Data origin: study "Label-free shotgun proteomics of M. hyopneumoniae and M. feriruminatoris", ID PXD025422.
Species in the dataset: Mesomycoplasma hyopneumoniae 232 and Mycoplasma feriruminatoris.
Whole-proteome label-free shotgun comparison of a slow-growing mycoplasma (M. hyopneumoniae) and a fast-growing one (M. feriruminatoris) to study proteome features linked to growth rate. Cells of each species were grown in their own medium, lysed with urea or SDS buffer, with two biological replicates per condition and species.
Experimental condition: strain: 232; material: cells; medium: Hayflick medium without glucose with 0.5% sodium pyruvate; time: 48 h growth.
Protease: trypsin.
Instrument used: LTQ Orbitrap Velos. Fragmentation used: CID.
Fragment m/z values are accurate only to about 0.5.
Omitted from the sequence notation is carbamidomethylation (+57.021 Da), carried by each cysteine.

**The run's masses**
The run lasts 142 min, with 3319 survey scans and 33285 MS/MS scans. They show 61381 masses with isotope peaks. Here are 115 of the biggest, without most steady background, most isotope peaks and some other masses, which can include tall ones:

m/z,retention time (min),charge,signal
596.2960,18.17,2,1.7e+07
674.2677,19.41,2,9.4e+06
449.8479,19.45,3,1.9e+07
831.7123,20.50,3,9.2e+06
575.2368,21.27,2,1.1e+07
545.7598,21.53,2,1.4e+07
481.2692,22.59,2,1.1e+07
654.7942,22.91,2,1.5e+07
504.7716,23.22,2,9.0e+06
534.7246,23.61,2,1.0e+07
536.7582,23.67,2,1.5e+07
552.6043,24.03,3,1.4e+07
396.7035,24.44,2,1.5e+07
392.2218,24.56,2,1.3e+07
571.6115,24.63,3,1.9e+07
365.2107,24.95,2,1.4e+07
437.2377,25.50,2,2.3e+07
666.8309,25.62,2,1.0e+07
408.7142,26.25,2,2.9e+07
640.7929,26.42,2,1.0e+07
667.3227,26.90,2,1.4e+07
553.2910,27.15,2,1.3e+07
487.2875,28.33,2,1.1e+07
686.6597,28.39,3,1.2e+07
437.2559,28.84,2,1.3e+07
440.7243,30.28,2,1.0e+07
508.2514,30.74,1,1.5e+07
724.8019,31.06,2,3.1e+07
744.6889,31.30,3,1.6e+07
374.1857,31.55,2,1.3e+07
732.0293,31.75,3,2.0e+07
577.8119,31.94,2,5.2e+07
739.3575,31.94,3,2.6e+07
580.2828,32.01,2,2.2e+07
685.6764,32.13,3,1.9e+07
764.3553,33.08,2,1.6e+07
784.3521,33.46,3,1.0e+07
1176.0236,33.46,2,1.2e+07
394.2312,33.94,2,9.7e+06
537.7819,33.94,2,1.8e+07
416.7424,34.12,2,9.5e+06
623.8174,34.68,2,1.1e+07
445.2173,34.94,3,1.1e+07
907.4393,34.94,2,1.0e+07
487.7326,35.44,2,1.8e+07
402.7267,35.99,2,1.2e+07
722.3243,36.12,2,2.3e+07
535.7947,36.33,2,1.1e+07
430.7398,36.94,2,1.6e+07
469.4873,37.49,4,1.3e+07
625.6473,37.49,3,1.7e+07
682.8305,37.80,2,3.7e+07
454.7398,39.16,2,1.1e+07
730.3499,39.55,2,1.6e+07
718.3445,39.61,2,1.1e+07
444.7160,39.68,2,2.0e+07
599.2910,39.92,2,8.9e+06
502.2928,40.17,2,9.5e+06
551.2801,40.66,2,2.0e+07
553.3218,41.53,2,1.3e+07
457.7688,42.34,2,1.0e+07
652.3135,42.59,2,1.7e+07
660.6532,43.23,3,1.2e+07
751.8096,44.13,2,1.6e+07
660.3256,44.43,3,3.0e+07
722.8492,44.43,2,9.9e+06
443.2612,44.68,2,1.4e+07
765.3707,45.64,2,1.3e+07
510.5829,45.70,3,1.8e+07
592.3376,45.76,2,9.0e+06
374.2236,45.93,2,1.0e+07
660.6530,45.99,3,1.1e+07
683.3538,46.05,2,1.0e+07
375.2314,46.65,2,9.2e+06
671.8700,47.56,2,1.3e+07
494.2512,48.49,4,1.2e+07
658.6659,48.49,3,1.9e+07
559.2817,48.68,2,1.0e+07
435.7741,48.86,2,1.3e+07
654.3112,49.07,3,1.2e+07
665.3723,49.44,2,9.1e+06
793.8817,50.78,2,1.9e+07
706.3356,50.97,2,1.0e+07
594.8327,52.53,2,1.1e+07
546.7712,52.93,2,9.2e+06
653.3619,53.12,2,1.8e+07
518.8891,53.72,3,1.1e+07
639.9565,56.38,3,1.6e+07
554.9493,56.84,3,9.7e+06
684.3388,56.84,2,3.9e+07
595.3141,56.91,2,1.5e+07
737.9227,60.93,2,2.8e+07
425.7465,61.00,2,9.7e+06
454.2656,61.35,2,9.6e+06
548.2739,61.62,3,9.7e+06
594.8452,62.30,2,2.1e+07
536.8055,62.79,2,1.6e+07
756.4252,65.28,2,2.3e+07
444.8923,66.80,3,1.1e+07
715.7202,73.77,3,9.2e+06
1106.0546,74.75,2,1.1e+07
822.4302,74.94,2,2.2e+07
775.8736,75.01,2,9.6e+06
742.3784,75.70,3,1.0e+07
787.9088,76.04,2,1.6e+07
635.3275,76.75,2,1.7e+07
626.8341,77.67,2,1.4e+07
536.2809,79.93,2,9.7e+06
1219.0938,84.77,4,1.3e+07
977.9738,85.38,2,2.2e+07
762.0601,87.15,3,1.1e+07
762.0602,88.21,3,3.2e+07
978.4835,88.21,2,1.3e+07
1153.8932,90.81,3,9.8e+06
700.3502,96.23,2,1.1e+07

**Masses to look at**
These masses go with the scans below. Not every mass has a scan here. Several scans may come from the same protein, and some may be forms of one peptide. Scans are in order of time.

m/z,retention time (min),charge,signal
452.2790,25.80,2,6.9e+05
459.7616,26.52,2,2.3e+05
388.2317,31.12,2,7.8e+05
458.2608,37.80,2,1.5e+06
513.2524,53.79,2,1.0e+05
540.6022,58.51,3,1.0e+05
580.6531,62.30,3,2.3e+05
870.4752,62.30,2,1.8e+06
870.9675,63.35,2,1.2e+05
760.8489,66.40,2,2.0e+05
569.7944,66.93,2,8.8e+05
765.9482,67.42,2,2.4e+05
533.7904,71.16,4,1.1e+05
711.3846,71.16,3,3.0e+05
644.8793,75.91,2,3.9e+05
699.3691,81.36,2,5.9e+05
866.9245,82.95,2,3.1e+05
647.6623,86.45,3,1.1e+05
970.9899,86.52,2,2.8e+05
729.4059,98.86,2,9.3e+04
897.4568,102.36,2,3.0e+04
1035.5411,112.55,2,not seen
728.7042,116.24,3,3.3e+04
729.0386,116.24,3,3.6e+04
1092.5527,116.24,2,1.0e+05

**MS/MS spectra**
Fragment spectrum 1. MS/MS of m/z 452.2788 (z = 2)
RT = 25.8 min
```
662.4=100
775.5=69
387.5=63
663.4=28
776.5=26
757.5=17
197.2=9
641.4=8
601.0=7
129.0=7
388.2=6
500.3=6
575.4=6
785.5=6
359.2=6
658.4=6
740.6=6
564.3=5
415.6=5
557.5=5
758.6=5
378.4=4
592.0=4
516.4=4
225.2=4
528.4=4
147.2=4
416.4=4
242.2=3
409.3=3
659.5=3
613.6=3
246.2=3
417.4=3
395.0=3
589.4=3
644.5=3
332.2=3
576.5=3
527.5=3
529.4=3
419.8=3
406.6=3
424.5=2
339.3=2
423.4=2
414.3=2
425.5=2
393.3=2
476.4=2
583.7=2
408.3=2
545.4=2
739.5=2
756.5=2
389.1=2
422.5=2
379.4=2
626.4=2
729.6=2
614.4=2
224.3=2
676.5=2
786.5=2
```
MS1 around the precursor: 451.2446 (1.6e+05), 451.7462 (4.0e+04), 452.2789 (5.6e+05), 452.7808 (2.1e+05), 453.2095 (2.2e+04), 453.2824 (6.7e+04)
Fragment annotation: 662.4 = y6, 775.5 = y7, 663.4 = y6 iso1, 776.5 = y7 iso1, 757.5 = b7, 641.4 = b6-NH3, 575.4 = y5, 359.2 = y3, 658.4 = b6, 740.6 = b7-NH3, 557.5 = y5-H2O, 225.2 = b2-NH3, 147.2 = y1, 242.2 = b2, 246.2 = y2, 644.5 = y6-H2O, 576.5 = y5 iso1, 545.4 = b5, 739.5 = b7-H2O, 224.3 = b2-H2O
Assignment: KISSEIVK
Estimated confidence: 98%

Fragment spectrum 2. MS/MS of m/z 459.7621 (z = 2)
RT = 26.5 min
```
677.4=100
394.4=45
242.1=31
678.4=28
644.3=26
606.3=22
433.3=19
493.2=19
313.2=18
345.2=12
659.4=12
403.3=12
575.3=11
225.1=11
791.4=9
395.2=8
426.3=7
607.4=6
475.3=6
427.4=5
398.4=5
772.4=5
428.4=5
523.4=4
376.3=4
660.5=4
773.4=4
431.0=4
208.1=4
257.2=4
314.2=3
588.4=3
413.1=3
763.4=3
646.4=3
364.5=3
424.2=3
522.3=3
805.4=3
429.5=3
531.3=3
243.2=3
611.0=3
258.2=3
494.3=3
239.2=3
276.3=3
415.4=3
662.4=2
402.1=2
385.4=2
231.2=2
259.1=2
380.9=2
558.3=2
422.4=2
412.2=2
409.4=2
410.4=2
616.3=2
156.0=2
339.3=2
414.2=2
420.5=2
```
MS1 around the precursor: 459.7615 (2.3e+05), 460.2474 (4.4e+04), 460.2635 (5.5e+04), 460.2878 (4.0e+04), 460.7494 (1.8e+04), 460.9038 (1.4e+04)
Fragment annotation: 677.4 = y6, 394.4 = y7-H2O++ or y3, 242.1 = b2, 678.4 = y6 iso1, 644.3 = b6-H2O, 606.3 = y5, 493.2 = y4, 313.2 = b3, 659.4 = y6-H2O, 403.3 = y7++, 225.1 = b2-NH3, 426.3 = b4, 607.4 = y5 iso1, 475.3 = y4-H2O, 660.5 = y6-H2O iso1, 257.2 = y2, 588.4 = y5-H2O, 763.4 = b7, 805.4 = y7, 494.3 = y4 iso1, 662.4 = b6, 156.0 = y1
Assignment: IQAIVHTH
Estimated confidence: 99%

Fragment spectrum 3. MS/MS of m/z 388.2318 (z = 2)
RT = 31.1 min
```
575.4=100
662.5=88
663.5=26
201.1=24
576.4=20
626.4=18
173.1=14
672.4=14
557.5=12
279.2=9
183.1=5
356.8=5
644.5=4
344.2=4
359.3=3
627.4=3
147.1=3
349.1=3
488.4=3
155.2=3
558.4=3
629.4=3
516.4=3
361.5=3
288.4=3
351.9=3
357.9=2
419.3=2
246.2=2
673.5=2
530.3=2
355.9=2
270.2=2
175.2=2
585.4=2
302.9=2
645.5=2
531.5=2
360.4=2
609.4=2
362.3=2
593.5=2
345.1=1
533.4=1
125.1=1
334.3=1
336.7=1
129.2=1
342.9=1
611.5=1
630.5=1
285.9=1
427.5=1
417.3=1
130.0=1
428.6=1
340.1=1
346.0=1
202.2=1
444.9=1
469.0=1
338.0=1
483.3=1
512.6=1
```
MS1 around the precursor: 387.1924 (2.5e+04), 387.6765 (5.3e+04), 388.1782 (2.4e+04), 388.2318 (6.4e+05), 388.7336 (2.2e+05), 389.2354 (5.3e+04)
Against scan 1, this peptide measures about 128.09 Da lighter. Shared peaks include that scan's y1, y2, y3, y5 and y6. Moved by the same mass: that scan's b6 to 530.3 (b5 here), b7 to 629.4 (b6 here).
Fragment annotation: 575.4 = y5, 662.5 = y6, 663.5 = y6 iso1, 201.1 = b2, 576.4 = y5 iso1, 173.1 = a2, 557.5 = y5-H2O, 279.2 = y5-H2O++, 183.1 = b2-H2O, 644.5 = y6-H2O, 359.3 = y3, 147.1 = y1, 488.4 = y4, 629.4 = b6, 246.2 = y2, 530.3 = b5, 270.2 = b3-H2O, 645.5 = y6-H2O iso1, 630.5 = b6 iso1
Assignment: ISSEIVK
Estimated confidence: 99%

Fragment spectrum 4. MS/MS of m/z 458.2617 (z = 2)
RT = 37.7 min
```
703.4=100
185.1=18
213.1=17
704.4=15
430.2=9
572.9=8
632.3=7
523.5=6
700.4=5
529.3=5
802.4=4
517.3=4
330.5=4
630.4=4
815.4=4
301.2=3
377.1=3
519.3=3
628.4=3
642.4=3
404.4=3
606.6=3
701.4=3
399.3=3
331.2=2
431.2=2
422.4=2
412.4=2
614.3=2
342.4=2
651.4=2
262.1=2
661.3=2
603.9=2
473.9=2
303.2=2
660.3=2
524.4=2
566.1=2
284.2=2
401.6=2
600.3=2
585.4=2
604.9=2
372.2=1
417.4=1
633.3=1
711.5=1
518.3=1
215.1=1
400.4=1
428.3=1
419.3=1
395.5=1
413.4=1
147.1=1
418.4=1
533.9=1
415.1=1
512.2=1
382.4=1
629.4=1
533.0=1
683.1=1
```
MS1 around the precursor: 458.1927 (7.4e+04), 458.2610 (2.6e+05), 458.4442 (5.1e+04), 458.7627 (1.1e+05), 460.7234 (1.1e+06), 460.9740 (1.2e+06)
Fragment annotation: 703.4 = y6, 185.1 = a2, 213.1 = b2, 704.4 = y6 iso1, 632.3 = y5, 802.4 = y7, 517.3 = y4, 404.4 = y3, 399.3 = b4, 614.3 = y5-H2O, 633.3 = y5 iso1, 518.3 = y4 iso1
Assignment: LVADLQEK
Estimated confidence: 99%

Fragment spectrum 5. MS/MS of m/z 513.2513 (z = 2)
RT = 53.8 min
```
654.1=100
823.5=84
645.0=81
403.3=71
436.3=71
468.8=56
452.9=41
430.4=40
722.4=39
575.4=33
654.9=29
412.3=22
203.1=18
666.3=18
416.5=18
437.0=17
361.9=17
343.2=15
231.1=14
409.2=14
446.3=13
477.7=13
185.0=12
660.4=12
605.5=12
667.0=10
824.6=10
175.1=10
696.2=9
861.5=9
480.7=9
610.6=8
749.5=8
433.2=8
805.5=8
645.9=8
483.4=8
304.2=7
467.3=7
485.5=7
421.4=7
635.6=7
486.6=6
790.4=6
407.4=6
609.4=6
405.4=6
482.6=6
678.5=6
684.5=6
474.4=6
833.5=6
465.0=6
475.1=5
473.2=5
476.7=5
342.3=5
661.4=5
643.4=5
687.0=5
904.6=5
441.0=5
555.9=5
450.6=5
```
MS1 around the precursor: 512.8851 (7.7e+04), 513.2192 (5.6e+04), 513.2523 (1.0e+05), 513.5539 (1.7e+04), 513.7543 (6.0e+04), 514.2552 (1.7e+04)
Fragment annotation: 823.5 = y7, 722.4 = y6, 575.4 = y5, 412.3 = y7++, 203.1 = b2, 361.9 = y6++, 446.3 = y4, 185.0 = b2-H2O, 824.6 = y7 iso1, 175.1 = a2, 861.5 = b8-H2O, 433.2 = b4-H2O, 805.5 = y7-H2O, 304.2 = b3, 790.4 = b7-H2O
Assignment: AMTFEEVAK
Estimated confidence: 99%

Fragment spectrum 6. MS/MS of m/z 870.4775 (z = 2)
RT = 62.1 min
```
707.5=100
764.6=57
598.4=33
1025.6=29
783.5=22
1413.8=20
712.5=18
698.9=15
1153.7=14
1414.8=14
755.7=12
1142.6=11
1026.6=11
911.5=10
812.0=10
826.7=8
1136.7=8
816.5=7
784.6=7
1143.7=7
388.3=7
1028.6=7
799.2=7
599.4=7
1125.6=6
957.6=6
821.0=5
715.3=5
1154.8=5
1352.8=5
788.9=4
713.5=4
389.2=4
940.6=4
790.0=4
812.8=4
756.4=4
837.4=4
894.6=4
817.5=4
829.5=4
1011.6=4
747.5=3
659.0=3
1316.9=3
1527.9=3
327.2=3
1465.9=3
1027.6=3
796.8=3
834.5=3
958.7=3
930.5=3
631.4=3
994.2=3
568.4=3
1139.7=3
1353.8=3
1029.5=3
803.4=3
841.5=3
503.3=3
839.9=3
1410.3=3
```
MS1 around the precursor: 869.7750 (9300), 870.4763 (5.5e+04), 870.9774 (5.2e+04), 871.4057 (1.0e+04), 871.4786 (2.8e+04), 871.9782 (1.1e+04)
Fragment annotation: 707.5 = y12++, 764.6 = y13++, 598.4 = y5, 1025.6 = y9, 783.5 = y7, 1413.8 = y12, 712.5 = y6, 1153.7 = y10, 1414.8 = y12 iso1, 1142.6 = b10, 1026.6 = y9 iso1, 911.5 = y8, 1136.7 = y10-NH3, 784.6 = y7 iso1, 1143.7 = b10 iso1, 388.3 = y3, 1028.6 = b9, 599.4 = y5 iso1, 1125.6 = b10-NH3, 957.6 = b8, 821.0 = y14++, 715.3 = b6, 1154.8 = y10 iso1, 1352.8 = b12, 713.5 = y6 iso1, 940.6 = b8-NH3, 894.6 = y8-NH3, 829.5 = b7, 1011.6 = b9-NH3, 659.0 = y11++, 1527.9 = y13, 327.2 = b3, 1465.9 = b13, 958.7 = b8 iso1, 1353.8 = b12 iso1, 1029.5 = b9 iso1
Assignment: VINPYQNQANPILQK
Estimated confidence: 99%

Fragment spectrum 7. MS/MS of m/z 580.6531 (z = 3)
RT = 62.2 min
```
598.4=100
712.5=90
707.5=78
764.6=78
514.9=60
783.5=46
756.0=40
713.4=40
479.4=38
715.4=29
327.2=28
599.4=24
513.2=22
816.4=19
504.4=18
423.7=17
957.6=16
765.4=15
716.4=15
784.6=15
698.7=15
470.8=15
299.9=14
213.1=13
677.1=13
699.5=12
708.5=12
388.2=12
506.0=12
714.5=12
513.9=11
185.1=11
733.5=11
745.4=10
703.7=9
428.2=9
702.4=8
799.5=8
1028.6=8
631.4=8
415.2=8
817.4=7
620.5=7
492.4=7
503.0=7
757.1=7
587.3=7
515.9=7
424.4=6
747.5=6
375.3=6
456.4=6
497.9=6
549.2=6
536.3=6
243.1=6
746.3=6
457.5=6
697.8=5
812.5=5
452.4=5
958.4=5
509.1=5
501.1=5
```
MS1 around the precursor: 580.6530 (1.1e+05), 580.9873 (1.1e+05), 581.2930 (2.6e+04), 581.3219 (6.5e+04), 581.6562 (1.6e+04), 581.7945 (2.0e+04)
Same neutral mass as scan 6, at another charge and at about the same time. The peaks in common include scan 6's b8, b9, y3, y5, y6, y7, y12++ and y13++.
Fragment annotation: 598.4 = y5, 712.5 = y6, 707.5 = y12++, 764.6 = y13++, 514.9 = b9++, 783.5 = y7, 713.4 = y6 iso1, 479.4 = b8++, 715.4 = b6, 327.2 = b3, 599.4 = y5 iso1, 513.2 = y9++, 957.6 = b8, 716.4 = b6 iso1, 784.6 = y7 iso1, 299.9 = y5++, 213.1 = b2, 677.1 = b12++, 388.2 = y3, 185.1 = a2, 733.5 = b13++, 1028.6 = b9, 415.2 = b7++, 620.5 = b11++, 587.3 = b5, 456.4 = y8++, 958.4 = b8 iso1
Assignment: VINPYQNQANPILQK
Estimated confidence: 99%

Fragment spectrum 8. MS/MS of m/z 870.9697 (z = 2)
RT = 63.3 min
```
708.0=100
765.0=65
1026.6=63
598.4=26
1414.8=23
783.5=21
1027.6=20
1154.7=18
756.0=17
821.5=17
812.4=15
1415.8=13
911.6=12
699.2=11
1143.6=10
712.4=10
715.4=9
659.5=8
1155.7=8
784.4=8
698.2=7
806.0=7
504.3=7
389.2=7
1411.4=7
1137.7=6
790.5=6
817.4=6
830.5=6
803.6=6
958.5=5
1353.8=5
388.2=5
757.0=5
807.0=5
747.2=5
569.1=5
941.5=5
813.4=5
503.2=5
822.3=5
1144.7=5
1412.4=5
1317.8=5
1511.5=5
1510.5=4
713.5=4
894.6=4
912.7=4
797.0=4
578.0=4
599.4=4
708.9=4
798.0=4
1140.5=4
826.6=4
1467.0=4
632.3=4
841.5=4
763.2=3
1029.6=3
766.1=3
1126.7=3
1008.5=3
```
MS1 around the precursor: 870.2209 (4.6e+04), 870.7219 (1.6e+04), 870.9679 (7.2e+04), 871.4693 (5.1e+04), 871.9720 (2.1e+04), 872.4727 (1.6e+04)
Against scan 6, the neutral mass is about 0.98 Da heavier. Recurring here: scan 6's b6, y3, y5, y6, y7, y8 and y13++.
Fragment annotation: 708.0 = y12++, 765.0 = y13++, 1026.6 = y9, 598.4 = y5, 1414.8 = y12, 783.5 = y7, 1027.6 = y9 iso1, 1154.7 = y10, 821.5 = y14++, 812.4 = b7-H2O, 1415.8 = y12 iso1, 911.6 = y8, 1143.6 = b10, 712.4 = y6, 715.4 = b6, 659.5 = y11++, 1155.7 = y10 iso1, 784.4 = y7 iso1, 1137.7 = y10-NH3, 830.5 = b7, 958.5 = b8, 1353.8 = b12, 388.2 = y3, 941.5 = b8-NH3, 1144.7 = b10 iso1, 1317.8 = y11, 713.5 = y6 iso1, 894.6 = y8-NH3, 912.7 = y8 iso1, 599.4 = y5 iso1, 1029.6 = b9, 1008.5 = y9-H2O
Assignment: VINPYQN(+0.98)QANPILQK
Estimated confidence: 95%

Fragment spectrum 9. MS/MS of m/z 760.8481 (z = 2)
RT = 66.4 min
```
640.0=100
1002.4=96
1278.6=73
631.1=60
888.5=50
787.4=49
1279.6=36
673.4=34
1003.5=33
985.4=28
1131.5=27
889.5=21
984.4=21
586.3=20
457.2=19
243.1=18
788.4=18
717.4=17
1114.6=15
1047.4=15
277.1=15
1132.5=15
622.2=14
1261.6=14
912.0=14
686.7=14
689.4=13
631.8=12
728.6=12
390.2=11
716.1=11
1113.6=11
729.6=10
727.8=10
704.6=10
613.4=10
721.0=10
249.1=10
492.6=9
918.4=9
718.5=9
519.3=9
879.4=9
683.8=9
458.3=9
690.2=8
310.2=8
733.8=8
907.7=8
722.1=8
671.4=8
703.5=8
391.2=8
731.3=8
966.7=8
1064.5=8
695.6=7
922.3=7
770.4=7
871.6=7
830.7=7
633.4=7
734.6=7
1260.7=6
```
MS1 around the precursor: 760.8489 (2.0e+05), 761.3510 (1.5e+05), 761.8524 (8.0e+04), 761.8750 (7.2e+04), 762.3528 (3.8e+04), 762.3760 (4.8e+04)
Fragment annotation: 640.0 = y10++, 1002.4 = y8, 1278.6 = y10, 888.5 = y7, 787.4 = y6, 1279.6 = y10 iso1, 673.4 = y5, 1003.5 = y8 iso1, 985.4 = y8-NH3, 1131.5 = y9, 889.5 = y7 iso1, 984.4 = y8-H2O, 586.3 = y4, 457.2 = y3, 243.1 = b2, 788.4 = y6 iso1, 717.4 = b6-NH3, 1047.4 = b9-NH3, 1132.5 = y9 iso1, 1261.6 = y10-NH3, 390.2 = b3, 704.6 = y11++, 918.4 = b8-NH3, 718.5 = b6-NH3 iso1, 519.3 = b4, 310.2 = y2, 1064.5 = b9, 770.4 = y6-NH3, 633.4 = b5
Assignment: LEFENTNSEFYK
Estimated confidence: 99%

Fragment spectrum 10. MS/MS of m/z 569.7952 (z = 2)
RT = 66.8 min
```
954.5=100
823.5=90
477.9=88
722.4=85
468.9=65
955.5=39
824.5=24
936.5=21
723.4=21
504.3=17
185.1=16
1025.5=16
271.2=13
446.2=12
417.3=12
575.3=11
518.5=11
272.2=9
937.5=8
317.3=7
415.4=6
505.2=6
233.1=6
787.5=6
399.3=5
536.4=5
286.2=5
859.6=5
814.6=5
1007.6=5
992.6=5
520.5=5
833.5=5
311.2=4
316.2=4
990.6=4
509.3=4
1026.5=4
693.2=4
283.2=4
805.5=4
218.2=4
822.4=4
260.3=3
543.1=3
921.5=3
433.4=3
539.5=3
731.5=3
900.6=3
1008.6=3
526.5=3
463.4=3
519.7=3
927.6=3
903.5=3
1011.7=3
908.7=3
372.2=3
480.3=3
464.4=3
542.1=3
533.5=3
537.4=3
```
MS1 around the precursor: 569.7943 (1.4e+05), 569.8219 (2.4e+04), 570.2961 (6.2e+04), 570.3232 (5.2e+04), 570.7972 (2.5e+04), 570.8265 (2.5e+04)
Against scan 5, the neutral mass is about 113.09 Da heavier. The peaks in common include that scan's y4, y5, y6 and y7. Shifted by that mass: scan 5's b2 to 316.2 (b3 here), b3 to 417.3 (b4 here).
Fragment annotation: 954.5 = y8, 823.5 = y7, 477.9 = y8++, 722.4 = y6, 468.9 = y8-H2O++, 955.5 = y8 iso1, 824.5 = y7 iso1, 936.5 = y8-H2O, 723.4 = y6 iso1, 504.3 = y9-H2O++, 185.1 = b2, 1025.5 = y9, 446.2 = y4, 417.3 = b4, 575.3 = y5, 317.3 = y3, 399.3 = b4-H2O, 1007.6 = y9-H2O, 992.6 = b9, 316.2 = b3, 1026.5 = y9 iso1, 805.5 = y7-H2O, 218.2 = y2, 822.4 = b7, 921.5 = b8, 903.5 = b8-H2O
Assignment: LAMTFEEVAK
Estimated confidence: 99%

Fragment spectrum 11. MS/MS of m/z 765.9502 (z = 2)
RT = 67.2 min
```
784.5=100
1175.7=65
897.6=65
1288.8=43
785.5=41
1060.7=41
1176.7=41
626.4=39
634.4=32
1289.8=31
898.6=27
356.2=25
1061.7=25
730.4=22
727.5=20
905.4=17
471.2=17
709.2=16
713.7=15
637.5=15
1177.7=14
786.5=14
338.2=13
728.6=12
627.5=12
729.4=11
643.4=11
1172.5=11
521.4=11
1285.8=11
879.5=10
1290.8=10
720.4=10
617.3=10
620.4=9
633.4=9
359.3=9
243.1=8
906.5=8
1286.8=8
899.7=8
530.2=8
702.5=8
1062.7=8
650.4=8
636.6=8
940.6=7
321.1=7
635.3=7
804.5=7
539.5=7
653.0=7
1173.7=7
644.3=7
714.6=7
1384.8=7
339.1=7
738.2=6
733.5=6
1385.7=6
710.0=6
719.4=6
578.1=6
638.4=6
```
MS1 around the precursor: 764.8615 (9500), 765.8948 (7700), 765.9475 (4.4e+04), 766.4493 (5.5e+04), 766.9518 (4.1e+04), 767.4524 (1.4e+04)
Fragment annotation: 784.5 = y8, 1175.7 = y11, 897.6 = y9, 1288.8 = y12, 785.5 = y8 iso1, 1060.7 = y10, 1176.7 = y11 iso1, 626.4 = y6, 634.4 = b5, 1289.8 = y12 iso1, 898.6 = y9 iso1, 356.2 = b3, 1061.7 = y10 iso1, 730.4 = b6-NH3, 727.5 = y7, 905.4 = b8, 471.2 = b4, 709.2 = y13++, 338.2 = b3-H2O, 728.6 = y7 iso1, 627.5 = y6 iso1, 643.4 = b12++, 1172.5 = b11, 1285.8 = b12, 617.3 = b5-NH3, 359.3 = y3, 243.1 = b2, 906.5 = b8 iso1, 1286.8 = b12 iso1, 635.3 = b5 iso1, 804.5 = b7, 1173.7 = b11 iso1, 1384.8 = b13, 1385.7 = b13 iso1, 719.4 = a6
Assignment: NKLDYIGTPAVLVK
Estimated confidence: 99%

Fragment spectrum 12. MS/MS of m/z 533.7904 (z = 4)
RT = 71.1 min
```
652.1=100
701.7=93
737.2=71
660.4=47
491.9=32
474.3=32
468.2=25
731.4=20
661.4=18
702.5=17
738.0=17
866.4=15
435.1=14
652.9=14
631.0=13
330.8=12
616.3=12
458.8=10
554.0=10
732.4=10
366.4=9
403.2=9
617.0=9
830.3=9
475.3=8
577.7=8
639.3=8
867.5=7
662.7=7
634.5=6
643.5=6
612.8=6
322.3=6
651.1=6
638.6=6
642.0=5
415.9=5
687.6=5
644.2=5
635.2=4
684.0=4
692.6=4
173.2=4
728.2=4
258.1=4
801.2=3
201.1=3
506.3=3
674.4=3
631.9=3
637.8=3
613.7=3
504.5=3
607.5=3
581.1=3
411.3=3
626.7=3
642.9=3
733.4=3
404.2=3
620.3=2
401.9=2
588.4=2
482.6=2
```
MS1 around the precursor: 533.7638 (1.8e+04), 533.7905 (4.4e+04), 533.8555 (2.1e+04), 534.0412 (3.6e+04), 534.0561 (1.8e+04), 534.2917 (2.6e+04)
Fragment annotation: 652.1 = b12++, 701.7 = b13++, 737.2 = b14++, 660.4 = y6, 491.9 = b14+++, 474.3 = y5, 468.2 = b13+++, 731.4 = y7, 661.4 = y6 iso1, 435.1 = b12+++, 631.0 = y18+++, 330.8 = y6++, 616.3 = b11++, 554.0 = b15+++, 732.4 = y7 iso1, 366.4 = y7++, 403.2 = y4, 617.0 = y12++, 830.3 = b15++, 475.3 = y5 iso1, 577.7 = b16+++, 404.2 = y4 iso1
Assignment: IQAIVHTHSPFAVAWAQAGK
Estimated confidence: 99%

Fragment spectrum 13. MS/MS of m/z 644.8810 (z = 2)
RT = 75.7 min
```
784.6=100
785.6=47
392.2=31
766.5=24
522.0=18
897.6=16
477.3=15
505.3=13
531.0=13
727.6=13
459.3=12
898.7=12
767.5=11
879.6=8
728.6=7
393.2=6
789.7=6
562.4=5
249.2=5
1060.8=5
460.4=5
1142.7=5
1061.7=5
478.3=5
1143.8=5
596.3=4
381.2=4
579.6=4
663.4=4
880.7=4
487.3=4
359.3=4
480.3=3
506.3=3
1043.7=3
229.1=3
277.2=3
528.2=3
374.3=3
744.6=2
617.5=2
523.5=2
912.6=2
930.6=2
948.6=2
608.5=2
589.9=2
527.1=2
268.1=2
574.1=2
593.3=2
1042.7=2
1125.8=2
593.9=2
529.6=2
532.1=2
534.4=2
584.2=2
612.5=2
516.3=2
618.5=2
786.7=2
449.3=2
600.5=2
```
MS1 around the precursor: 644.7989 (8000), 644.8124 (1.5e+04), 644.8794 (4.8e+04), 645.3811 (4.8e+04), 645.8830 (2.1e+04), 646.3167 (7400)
Relative to scan 11, the neutral mass is about 242.14 Da lighter. Recurring here: that scan's y3, y7, y8, y9 and y10. Moved by the same mass: scan 11's b4 to 229.1 (b2 here), b5 to 392.2 (b3 here), b7 to 562.4 (b5 here), b8 to 663.4 (b6 here), b11 to 930.6 (b9 here).
Fragment annotation: 784.6 = y8, 785.6 = y8 iso1, 392.2 = b3, 766.5 = y8-H2O, 522.0 = y10-H2O++, 897.6 = y9, 477.3 = a4, 505.3 = b4, 531.0 = y10++, 727.6 = y7, 898.7 = y9 iso1, 879.6 = y9-H2O, 728.6 = y7 iso1, 393.2 = b3 iso1, 562.4 = b5, 1060.8 = y10, 1142.7 = b11, 1143.8 = b11 iso1, 663.4 = b6, 880.7 = y9-H2O iso1, 487.3 = b4-H2O, 359.3 = y3, 506.3 = b4 iso1, 229.1 = b2, 374.3 = b3-H2O, 912.6 = b9-H2O, 930.6 = b9, 1042.7 = y10-H2O, 534.4 = a5
Assignment: LDYIGTPAVLVK
Estimated confidence: 99%

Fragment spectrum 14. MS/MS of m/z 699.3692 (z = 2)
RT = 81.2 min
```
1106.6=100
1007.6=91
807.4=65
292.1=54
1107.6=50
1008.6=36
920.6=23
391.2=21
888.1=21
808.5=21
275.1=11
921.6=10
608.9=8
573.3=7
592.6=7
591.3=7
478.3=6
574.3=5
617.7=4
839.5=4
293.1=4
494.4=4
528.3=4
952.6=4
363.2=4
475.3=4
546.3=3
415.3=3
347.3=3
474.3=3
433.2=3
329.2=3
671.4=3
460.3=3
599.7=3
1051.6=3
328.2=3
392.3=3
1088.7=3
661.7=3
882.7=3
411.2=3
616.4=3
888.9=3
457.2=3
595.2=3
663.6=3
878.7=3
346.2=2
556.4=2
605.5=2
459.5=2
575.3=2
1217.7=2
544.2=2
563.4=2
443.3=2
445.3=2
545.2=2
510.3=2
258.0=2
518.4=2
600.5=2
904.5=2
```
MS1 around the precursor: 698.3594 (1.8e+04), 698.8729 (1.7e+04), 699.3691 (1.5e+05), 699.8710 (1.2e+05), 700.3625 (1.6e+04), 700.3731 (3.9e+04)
Fragment annotation: 1106.6 = y10, 1007.6 = y9, 807.4 = y7, 292.1 = b2, 1107.6 = y10 iso1, 1008.6 = y9 iso1, 920.6 = y8, 391.2 = b3, 808.5 = y7 iso1, 275.1 = b2-NH3, 921.6 = y8 iso1, 608.9 = y11-H2O++, 573.3 = b5-H2O, 591.3 = b5, 478.3 = b4, 494.4 = y4, 363.2 = a3, 347.3 = y3, 329.2 = y3-H2O, 460.3 = b4-H2O, 1051.6 = b9, 392.3 = b3 iso1, 1088.7 = y10-H2O, 595.2 = y5, 1217.7 = y11-NH3, 563.4 = a5, 904.5 = b8
Assignment: YQVSLDPTFSLK
Estimated confidence: 98%

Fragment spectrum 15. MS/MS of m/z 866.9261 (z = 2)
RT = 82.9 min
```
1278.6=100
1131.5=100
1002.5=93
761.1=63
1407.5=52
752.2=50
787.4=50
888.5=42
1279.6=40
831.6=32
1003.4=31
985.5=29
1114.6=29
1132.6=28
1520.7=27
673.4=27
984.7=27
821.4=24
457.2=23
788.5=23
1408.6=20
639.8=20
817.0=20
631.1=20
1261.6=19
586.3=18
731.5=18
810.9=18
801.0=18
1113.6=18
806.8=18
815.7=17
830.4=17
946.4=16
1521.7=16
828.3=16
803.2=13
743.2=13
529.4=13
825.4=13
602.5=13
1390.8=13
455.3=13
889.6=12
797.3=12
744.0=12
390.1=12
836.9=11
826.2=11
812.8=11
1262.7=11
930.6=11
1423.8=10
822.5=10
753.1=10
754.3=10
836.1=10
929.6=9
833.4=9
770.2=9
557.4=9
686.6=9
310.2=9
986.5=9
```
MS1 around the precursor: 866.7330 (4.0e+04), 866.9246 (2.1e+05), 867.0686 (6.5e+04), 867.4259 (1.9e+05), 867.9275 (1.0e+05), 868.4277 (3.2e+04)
Compared with scan 9, the neutral mass is about 212.16 Da heavier. Shared peaks include scan 9's y4, y5, y6, y7, y8, y9, y10 and y10++. Shifted by that mass: that scan's b2 to 455.3 (b4 here), b3 to 602.5 (b5 here), b4 to 731.5 (b6 here).
Fragment annotation: 1278.6 = y10, 1131.5 = y9, 1002.5 = y8, 761.1 = y12++, 1407.5 = y11, 787.4 = y6, 888.5 = y7, 1279.6 = y10 iso1, 1003.4 = y8 iso1, 1132.6 = y9 iso1, 1520.7 = y12, 673.4 = y5, 457.2 = y3, 788.5 = y6 iso1, 1408.6 = y11 iso1, 639.8 = y10++, 1261.6 = y10-NH3, 586.3 = y4, 731.5 = b6, 946.4 = b8, 1521.7 = y12 iso1, 602.5 = b5, 455.3 = b4, 889.6 = y7 iso1, 1262.7 = y10-NH3 iso1, 1423.8 = b12, 310.2 = y2
Assignment: LVLEFENTNSEFYK
Estimated confidence: 99%

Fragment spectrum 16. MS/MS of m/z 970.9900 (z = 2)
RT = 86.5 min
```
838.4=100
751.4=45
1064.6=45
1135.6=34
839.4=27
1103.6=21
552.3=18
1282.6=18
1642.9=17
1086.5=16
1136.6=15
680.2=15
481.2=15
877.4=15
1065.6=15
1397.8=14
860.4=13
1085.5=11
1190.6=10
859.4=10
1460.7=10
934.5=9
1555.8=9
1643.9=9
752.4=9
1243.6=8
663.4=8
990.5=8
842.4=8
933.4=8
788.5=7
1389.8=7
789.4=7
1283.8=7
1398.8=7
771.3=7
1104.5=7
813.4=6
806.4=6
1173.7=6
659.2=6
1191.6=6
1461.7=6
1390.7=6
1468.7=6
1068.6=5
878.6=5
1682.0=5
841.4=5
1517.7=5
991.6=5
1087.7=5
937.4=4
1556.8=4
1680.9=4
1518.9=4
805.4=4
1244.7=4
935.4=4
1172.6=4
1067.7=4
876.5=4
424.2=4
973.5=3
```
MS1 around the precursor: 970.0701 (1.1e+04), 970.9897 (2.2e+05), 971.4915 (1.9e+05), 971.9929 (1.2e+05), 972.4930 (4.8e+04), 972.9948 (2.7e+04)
Fragment annotation: 838.4 = y8, 751.4 = y7, 1064.6 = y10, 1135.6 = y11, 839.4 = y8 iso1, 1103.6 = b11, 552.3 = y5, 1282.6 = y12, 1642.9 = y16, 1086.5 = b11-NH3, 1136.6 = y11 iso1, 680.2 = y6, 481.2 = y4, 877.4 = b9, 1065.6 = y10 iso1, 1397.8 = y13, 860.4 = b9-NH3, 1085.5 = b11-H2O, 1190.6 = b12, 859.4 = b9-H2O, 1460.7 = b15, 934.5 = y9-NH3, 1555.8 = y15, 1643.9 = y16 iso1, 752.4 = y7 iso1, 1243.6 = b13-H2O, 990.5 = b10, 933.4 = y9-H2O, 1389.8 = b14, 1283.8 = y12 iso1, 1398.8 = y13 iso1, 1104.5 = b11 iso1, 806.4 = b8, 1173.7 = b12-NH3, 659.2 = b7, 1191.6 = b12 iso1, 1461.7 = b15 iso1, 1390.7 = b14 iso1, 1468.7 = y14, 1682.0 = b17 iso1, 1517.7 = b16, 991.6 = b10 iso1, 1087.7 = b11-NH3 iso1, 1556.8 = y15 iso1, 1680.9 = b17, 1518.9 = b16 iso1, 935.4 = y9-NH3 iso1, 1172.6 = b12-H2O, 424.2 = y3, 973.5 = b10-NH3
Assignment: NALSSADFAILSAQAGYNK
Estimated confidence: 99%

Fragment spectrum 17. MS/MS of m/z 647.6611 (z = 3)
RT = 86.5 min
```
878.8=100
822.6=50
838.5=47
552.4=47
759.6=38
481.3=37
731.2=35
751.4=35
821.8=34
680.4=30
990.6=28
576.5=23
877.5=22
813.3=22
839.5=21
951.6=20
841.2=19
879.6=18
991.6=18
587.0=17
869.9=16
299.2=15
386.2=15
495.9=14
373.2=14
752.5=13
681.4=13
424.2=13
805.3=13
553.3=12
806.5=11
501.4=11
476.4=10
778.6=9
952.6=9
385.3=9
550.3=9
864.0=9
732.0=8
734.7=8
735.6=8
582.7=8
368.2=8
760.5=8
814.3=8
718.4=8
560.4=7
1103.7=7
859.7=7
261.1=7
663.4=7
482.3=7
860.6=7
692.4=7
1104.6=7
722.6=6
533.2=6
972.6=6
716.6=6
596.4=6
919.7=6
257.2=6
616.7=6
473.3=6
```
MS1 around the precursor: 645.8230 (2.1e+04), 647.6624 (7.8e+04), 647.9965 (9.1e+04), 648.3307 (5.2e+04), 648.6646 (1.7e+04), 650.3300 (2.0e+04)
The same neutral mass as scan 16, at another charge and at about the same time. Recurring here: that scan's b10, b11, y3, y4, y5, y6, y7 and y8.
Fragment annotation: 878.8 = y17++, 838.5 = y8, 552.4 = y5, 759.6 = b16++, 481.3 = y4, 731.2 = b15++, 751.4 = y7, 821.8 = y16++, 680.4 = y6, 990.6 = b10, 877.5 = b9, 839.5 = y8 iso1, 951.6 = y9, 841.2 = b17++, 991.6 = b10 iso1, 587.0 = b12-H2O++, 299.2 = b3, 386.2 = b4, 495.9 = b10++, 752.5 = y7 iso1, 681.4 = y6 iso1, 424.2 = y3, 553.3 = y5 iso1, 476.4 = y9++, 778.6 = y15++, 952.6 = y9 iso1, 368.2 = b4-H2O, 1103.7 = b11, 261.1 = y2, 663.4 = y6-NH3, 482.3 = y4 iso1, 533.2 = y10++, 972.6 = b10-H2O, 473.3 = b5
Assignment: NALSSADFAILSAQAGYNK
Estimated confidence: 99%

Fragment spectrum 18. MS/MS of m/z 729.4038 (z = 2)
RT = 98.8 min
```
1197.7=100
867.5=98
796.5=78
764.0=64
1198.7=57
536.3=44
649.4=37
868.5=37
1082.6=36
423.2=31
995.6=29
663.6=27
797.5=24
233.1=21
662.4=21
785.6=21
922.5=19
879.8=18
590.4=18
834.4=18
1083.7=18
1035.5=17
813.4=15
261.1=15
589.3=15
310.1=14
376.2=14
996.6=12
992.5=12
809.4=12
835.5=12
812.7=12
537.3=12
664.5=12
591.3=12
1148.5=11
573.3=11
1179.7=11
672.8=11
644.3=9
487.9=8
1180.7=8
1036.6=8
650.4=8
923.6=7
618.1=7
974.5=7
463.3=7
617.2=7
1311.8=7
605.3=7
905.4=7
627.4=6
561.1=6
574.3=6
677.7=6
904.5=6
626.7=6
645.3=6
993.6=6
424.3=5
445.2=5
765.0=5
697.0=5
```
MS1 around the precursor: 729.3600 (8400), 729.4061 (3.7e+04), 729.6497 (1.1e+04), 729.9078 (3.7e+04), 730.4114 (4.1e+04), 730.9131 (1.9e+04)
Fragment annotation: 1197.7 = y10, 867.5 = y7, 796.5 = y6, 1198.7 = y10 iso1, 536.3 = y4, 649.4 = y5, 868.5 = y7 iso1, 1082.6 = y9, 423.2 = y3, 995.6 = y8, 797.5 = y6 iso1, 233.1 = a2, 662.4 = b6, 922.5 = b8, 590.4 = y10-H2O++, 1083.7 = y9 iso1, 1035.5 = b9, 261.1 = b2, 310.1 = y2, 376.2 = b3, 996.6 = y8 iso1, 809.4 = b7, 537.3 = y4 iso1, 1148.5 = b10, 573.3 = b5-H2O, 1179.7 = y10-H2O, 644.3 = b6-H2O, 1180.7 = y10-H2O iso1, 1036.6 = b9 iso1, 650.4 = y5 iso1, 923.6 = b8 iso1, 463.3 = b4, 1311.8 = b11, 905.4 = b8-NH3, 904.5 = b8-H2O, 424.3 = y3 iso1, 445.2 = b4-H2O
Assignment: LFDSQAFIILYK
Estimated confidence: 99%

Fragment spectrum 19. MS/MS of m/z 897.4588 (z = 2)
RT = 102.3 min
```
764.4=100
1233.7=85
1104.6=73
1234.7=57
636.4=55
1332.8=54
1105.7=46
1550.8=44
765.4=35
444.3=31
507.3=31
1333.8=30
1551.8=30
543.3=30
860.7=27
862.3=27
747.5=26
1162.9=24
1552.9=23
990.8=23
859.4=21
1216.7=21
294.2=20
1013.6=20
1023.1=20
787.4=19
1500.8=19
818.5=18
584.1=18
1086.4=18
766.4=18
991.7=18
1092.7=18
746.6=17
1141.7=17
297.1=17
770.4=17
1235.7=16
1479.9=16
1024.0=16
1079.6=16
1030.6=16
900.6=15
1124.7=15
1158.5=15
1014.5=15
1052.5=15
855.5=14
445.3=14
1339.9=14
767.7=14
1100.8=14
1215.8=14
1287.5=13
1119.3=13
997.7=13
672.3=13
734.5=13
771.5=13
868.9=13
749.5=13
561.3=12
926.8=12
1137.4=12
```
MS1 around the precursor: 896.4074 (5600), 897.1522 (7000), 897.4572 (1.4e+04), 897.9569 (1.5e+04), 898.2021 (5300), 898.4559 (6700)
Fragment annotation: 764.4 = y6, 1233.7 = y10, 1104.6 = y9, 1234.7 = y10 iso1, 636.4 = y5, 1332.8 = y11, 1105.7 = y9 iso1, 1550.8 = y13, 765.4 = y6 iso1, 444.3 = b4-H2O, 507.3 = y4, 1333.8 = y11 iso1, 1551.8 = y13 iso1, 543.3 = b5-H2O, 294.2 = y2, 1013.6 = b9-NH3, 787.4 = b7-NH3, 1500.8 = b13, 297.1 = b3-H2O, 1479.9 = y12, 1030.6 = b9, 1158.5 = b10, 1014.5 = b9-NH3 iso1, 672.3 = b6-H2O, 561.3 = b5
Assignment: ENAFVENILQENVFK
Estimated confidence: 99%

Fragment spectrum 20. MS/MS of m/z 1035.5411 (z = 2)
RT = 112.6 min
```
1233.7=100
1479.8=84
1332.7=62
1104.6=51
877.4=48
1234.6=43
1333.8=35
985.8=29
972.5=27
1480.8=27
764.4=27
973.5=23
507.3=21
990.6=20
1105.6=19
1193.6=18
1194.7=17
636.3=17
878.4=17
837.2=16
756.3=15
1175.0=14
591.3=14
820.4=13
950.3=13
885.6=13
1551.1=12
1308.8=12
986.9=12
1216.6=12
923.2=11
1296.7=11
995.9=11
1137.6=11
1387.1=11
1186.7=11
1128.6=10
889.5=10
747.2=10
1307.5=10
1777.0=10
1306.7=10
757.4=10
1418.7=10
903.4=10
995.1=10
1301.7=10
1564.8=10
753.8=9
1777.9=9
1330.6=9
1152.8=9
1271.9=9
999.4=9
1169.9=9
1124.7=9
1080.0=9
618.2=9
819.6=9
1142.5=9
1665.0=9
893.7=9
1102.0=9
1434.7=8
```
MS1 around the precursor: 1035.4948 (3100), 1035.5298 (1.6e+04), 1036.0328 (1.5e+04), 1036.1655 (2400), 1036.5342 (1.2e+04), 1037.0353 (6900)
Relative to scan 19, the neutral mass is about 276.16 Da heavier. The peaks in common include scan 19's y4, y5, y6, y9, y10, y11 and y12. Moved by the same mass: scan 19's b9 to 1306.7 (b11 here), b10 to 1434.7 (b12 here).
Fragment annotation: 1233.7 = y10, 1479.8 = y12, 1332.7 = y11, 1104.6 = y9, 877.4 = y7, 1234.6 = y10 iso1, 1333.8 = y11 iso1, 1480.8 = y12 iso1, 764.4 = y6, 507.3 = y4, 990.6 = y8, 1105.6 = y9 iso1, 1193.6 = b10, 1194.7 = b10 iso1, 636.3 = y5, 878.4 = y7 iso1, 591.3 = b5, 820.4 = b7-NH3, 1216.6 = y10-NH3, 1307.5 = b11 iso1, 1306.7 = b11, 1665.0 = y14, 1434.7 = b12
Assignment: YIENAFVENILQENVFK
Estimated confidence: 90%

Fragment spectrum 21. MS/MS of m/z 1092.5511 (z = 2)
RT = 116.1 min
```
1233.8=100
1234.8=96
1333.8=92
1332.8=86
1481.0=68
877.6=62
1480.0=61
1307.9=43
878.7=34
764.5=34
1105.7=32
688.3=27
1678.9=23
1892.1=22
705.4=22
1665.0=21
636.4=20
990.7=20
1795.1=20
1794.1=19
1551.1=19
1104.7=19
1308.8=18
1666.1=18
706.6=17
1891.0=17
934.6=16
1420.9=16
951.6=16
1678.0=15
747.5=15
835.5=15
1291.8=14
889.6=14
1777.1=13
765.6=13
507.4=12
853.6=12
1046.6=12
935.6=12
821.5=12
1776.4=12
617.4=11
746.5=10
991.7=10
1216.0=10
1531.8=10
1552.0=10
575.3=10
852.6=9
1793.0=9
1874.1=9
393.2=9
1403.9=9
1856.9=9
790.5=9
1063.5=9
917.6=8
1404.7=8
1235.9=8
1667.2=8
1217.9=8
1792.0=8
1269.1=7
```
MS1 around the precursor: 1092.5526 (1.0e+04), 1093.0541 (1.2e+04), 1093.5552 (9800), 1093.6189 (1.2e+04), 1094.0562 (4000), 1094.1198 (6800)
Relative to scan 20, this peptide measures about 114.02 Da heavier. Recurring here: that scan's y6, y7, y8, y9, y10, y11, y12 and y14. Moved by the same mass: scan 20's b5 to 705.4 (b6 here), b10 to 1307.9 (b11 here), b11 to 1420.9 (b12 here).
Fragment annotation: 1233.8 = y10, 1234.8 = y10 iso1, 1332.8 = y11, 1481.0 = y12 iso1, 877.6 = y7, 1480.0 = y12, 1307.9 = b11, 878.7 = y7 iso1, 764.5 = y6, 688.3 = b6-NH3, 1892.1 = b16 iso1, 705.4 = b6, 1665.0 = y14, 636.4 = y5, 990.7 = y8, 1795.1 = y15 iso1, 1794.1 = y15, 1551.1 = y13, 1104.7 = y9, 1308.8 = b11 iso1, 1666.1 = y14 iso1, 1891.0 = b16, 934.6 = b8-NH3, 1420.9 = b12, 951.6 = b8, 1678.0 = b14, 747.5 = y6-NH3, 835.5 = b7-NH3, 765.6 = y6 iso1, 507.4 = y4, 935.6 = b8-NH3 iso1, 617.4 = b5-NH3, 746.5 = y6-H2O, 991.7 = y8 iso1, 1531.8 = b13-NH3, 1552.0 = y13 iso1, 852.6 = b7, 1793.0 = b15 iso1, 1874.1 = b16-NH3, 393.2 = y3, 1403.9 = b12-NH3, 1063.5 = b9-NH3, 1404.7 = b12-NH3 iso1, 1792.0 = b15
Assignment: NYIENAFVENILQENVFK
Estimated confidence: 99%

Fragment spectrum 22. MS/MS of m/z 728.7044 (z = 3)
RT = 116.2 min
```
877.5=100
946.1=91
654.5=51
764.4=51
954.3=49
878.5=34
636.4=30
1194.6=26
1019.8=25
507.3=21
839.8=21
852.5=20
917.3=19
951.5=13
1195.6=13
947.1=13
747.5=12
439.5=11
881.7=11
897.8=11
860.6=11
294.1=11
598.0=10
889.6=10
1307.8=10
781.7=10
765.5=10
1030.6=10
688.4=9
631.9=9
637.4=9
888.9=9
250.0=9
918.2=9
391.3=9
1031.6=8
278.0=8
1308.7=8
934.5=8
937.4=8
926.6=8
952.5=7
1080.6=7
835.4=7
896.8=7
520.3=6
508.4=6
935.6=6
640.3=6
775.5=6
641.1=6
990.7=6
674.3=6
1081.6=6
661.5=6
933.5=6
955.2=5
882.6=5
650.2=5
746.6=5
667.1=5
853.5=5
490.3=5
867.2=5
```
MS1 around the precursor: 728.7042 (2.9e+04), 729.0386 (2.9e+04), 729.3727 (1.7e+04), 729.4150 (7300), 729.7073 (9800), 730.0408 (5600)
The same neutral mass as scan 21, at another charge and at about the same time. Shared peaks include that scan's b7, b8, b11, y4, y5, y6, y7 and y8.
Fragment annotation: 877.5 = y7, 946.1 = b16++, 654.5 = b11++, 764.4 = y6, 954.3 = y16++, 878.5 = y7 iso1, 636.4 = y5, 1194.6 = b10, 1019.8 = b17++, 507.3 = y4, 839.8 = b14++, 852.5 = b7, 951.5 = b8, 1195.6 = b10 iso1, 439.5 = y7++, 897.8 = y15++, 294.1 = y2, 598.0 = b10++, 1307.8 = b11, 765.5 = y6 iso1, 688.4 = b6-NH3, 637.4 = y5 iso1, 391.3 = b3, 278.0 = b2, 1308.7 = b11 iso1, 934.5 = b8-NH3, 952.5 = b8 iso1, 1080.6 = b9, 835.4 = b7-NH3, 520.3 = b4, 508.4 = y4 iso1, 935.6 = b8-NH3 iso1, 990.7 = y8, 1081.6 = b9 iso1, 933.5 = b8-H2O, 667.1 = y11++, 853.5 = b7 iso1, 490.3 = y4-NH3
Assignment: NYIENAFVENILQENVFK
Estimated confidence: 99%

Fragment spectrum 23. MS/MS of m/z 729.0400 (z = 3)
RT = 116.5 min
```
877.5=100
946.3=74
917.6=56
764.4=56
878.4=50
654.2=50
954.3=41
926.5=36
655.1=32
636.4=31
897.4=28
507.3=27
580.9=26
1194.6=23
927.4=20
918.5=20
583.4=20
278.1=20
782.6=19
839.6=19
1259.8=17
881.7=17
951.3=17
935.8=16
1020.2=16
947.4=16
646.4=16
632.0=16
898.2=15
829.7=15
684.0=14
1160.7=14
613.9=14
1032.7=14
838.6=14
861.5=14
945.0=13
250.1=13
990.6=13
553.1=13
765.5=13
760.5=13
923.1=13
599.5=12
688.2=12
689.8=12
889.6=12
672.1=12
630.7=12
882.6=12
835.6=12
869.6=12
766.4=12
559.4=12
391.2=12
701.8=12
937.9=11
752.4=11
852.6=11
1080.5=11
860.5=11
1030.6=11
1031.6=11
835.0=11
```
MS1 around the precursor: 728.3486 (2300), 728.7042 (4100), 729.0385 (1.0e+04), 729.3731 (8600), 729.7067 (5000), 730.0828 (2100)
Fragment annotation: 877.5 = y7, 946.3 = b16++, 764.4 = y6, 878.4 = y7 iso1, 654.2 = b11++, 954.3 = y16++, 636.4 = y5, 897.4 = y15++, 507.3 = y4, 1194.6 = b10, 278.1 = b2, 839.6 = b14++, 250.1 = a2, 990.6 = y8, 553.1 = y9++, 765.5 = y6 iso1, 391.2 = b3, 701.8 = b12-H2O++, 1080.5 = b9
Assignment: NYIENAFVENILQENVFK selected as M+1
Estimated confidence: 98%

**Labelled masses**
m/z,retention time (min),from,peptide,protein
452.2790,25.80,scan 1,KISSEIVK,mhp364
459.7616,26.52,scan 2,IQAIVHTH,araD
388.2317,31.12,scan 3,ISSEIVK,mhp364
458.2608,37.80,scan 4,LVADLQEK,mhp364
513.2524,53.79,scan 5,AMTFEEVAK,araD
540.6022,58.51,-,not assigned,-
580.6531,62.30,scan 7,VINPYQNQANPILQK,araD
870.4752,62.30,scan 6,VINPYQNQANPILQK,araD
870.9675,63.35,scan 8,VINPYQN(+0.98)QANPILQK,araD
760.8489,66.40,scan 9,LEFENTNSEFYK,mhp364
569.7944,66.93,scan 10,LAMTFEEVAK,araD
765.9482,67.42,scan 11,NKLDYIGTPAVLVK,araD
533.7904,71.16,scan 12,IQAIVHTHSPFAVAWAQAGK,araD
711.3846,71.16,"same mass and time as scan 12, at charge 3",IQAIVHTHSPFAVAWAQAGK,araD
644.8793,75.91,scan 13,LDYIGTPAVLVK,araD
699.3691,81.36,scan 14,YQVSLDPTFSLK,mhp364
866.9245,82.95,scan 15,LVLEFENTNSEFYK,mhp364
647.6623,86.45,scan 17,NALSSADFAILSAQAGYNK,mhp364
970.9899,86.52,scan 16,NALSSADFAILSAQAGYNK,mhp364
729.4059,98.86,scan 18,LFDSQAFIILYK,mhp364
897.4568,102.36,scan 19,ENAFVENILQENVFK,mhp364
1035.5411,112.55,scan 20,YIENAFVENILQENVFK,mhp364
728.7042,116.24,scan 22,NYIENAFVENILQENVFK,mhp364
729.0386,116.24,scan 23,NYIENAFVENILQENVFK selected as M+1,mhp364
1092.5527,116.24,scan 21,NYIENAFVENILQENVFK,mhp364

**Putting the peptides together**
- Scans 1, 3, 4, 9, 14, 15, 16, 17, 18, 19, 20, 21, 22 and 23: 11 peptides of P60-like lipoprotein (mhp364, Q600U0, Mesomycoplasma hyopneumoniae). These scans cover residues 45-70, 76-89 and 101-151 of its 532 residues.
- Scans 2, 5, 6, 7, 8, 10, 11, 12 and 13: 7 peptides of L-ribulose-5-phosphate 4-epimerase (araD, Q600L6, Mesomycoplasma hyopneumoniae). These scans cover residues 96-115, 162-175, 193-202 and 209-223 of its 240 residues.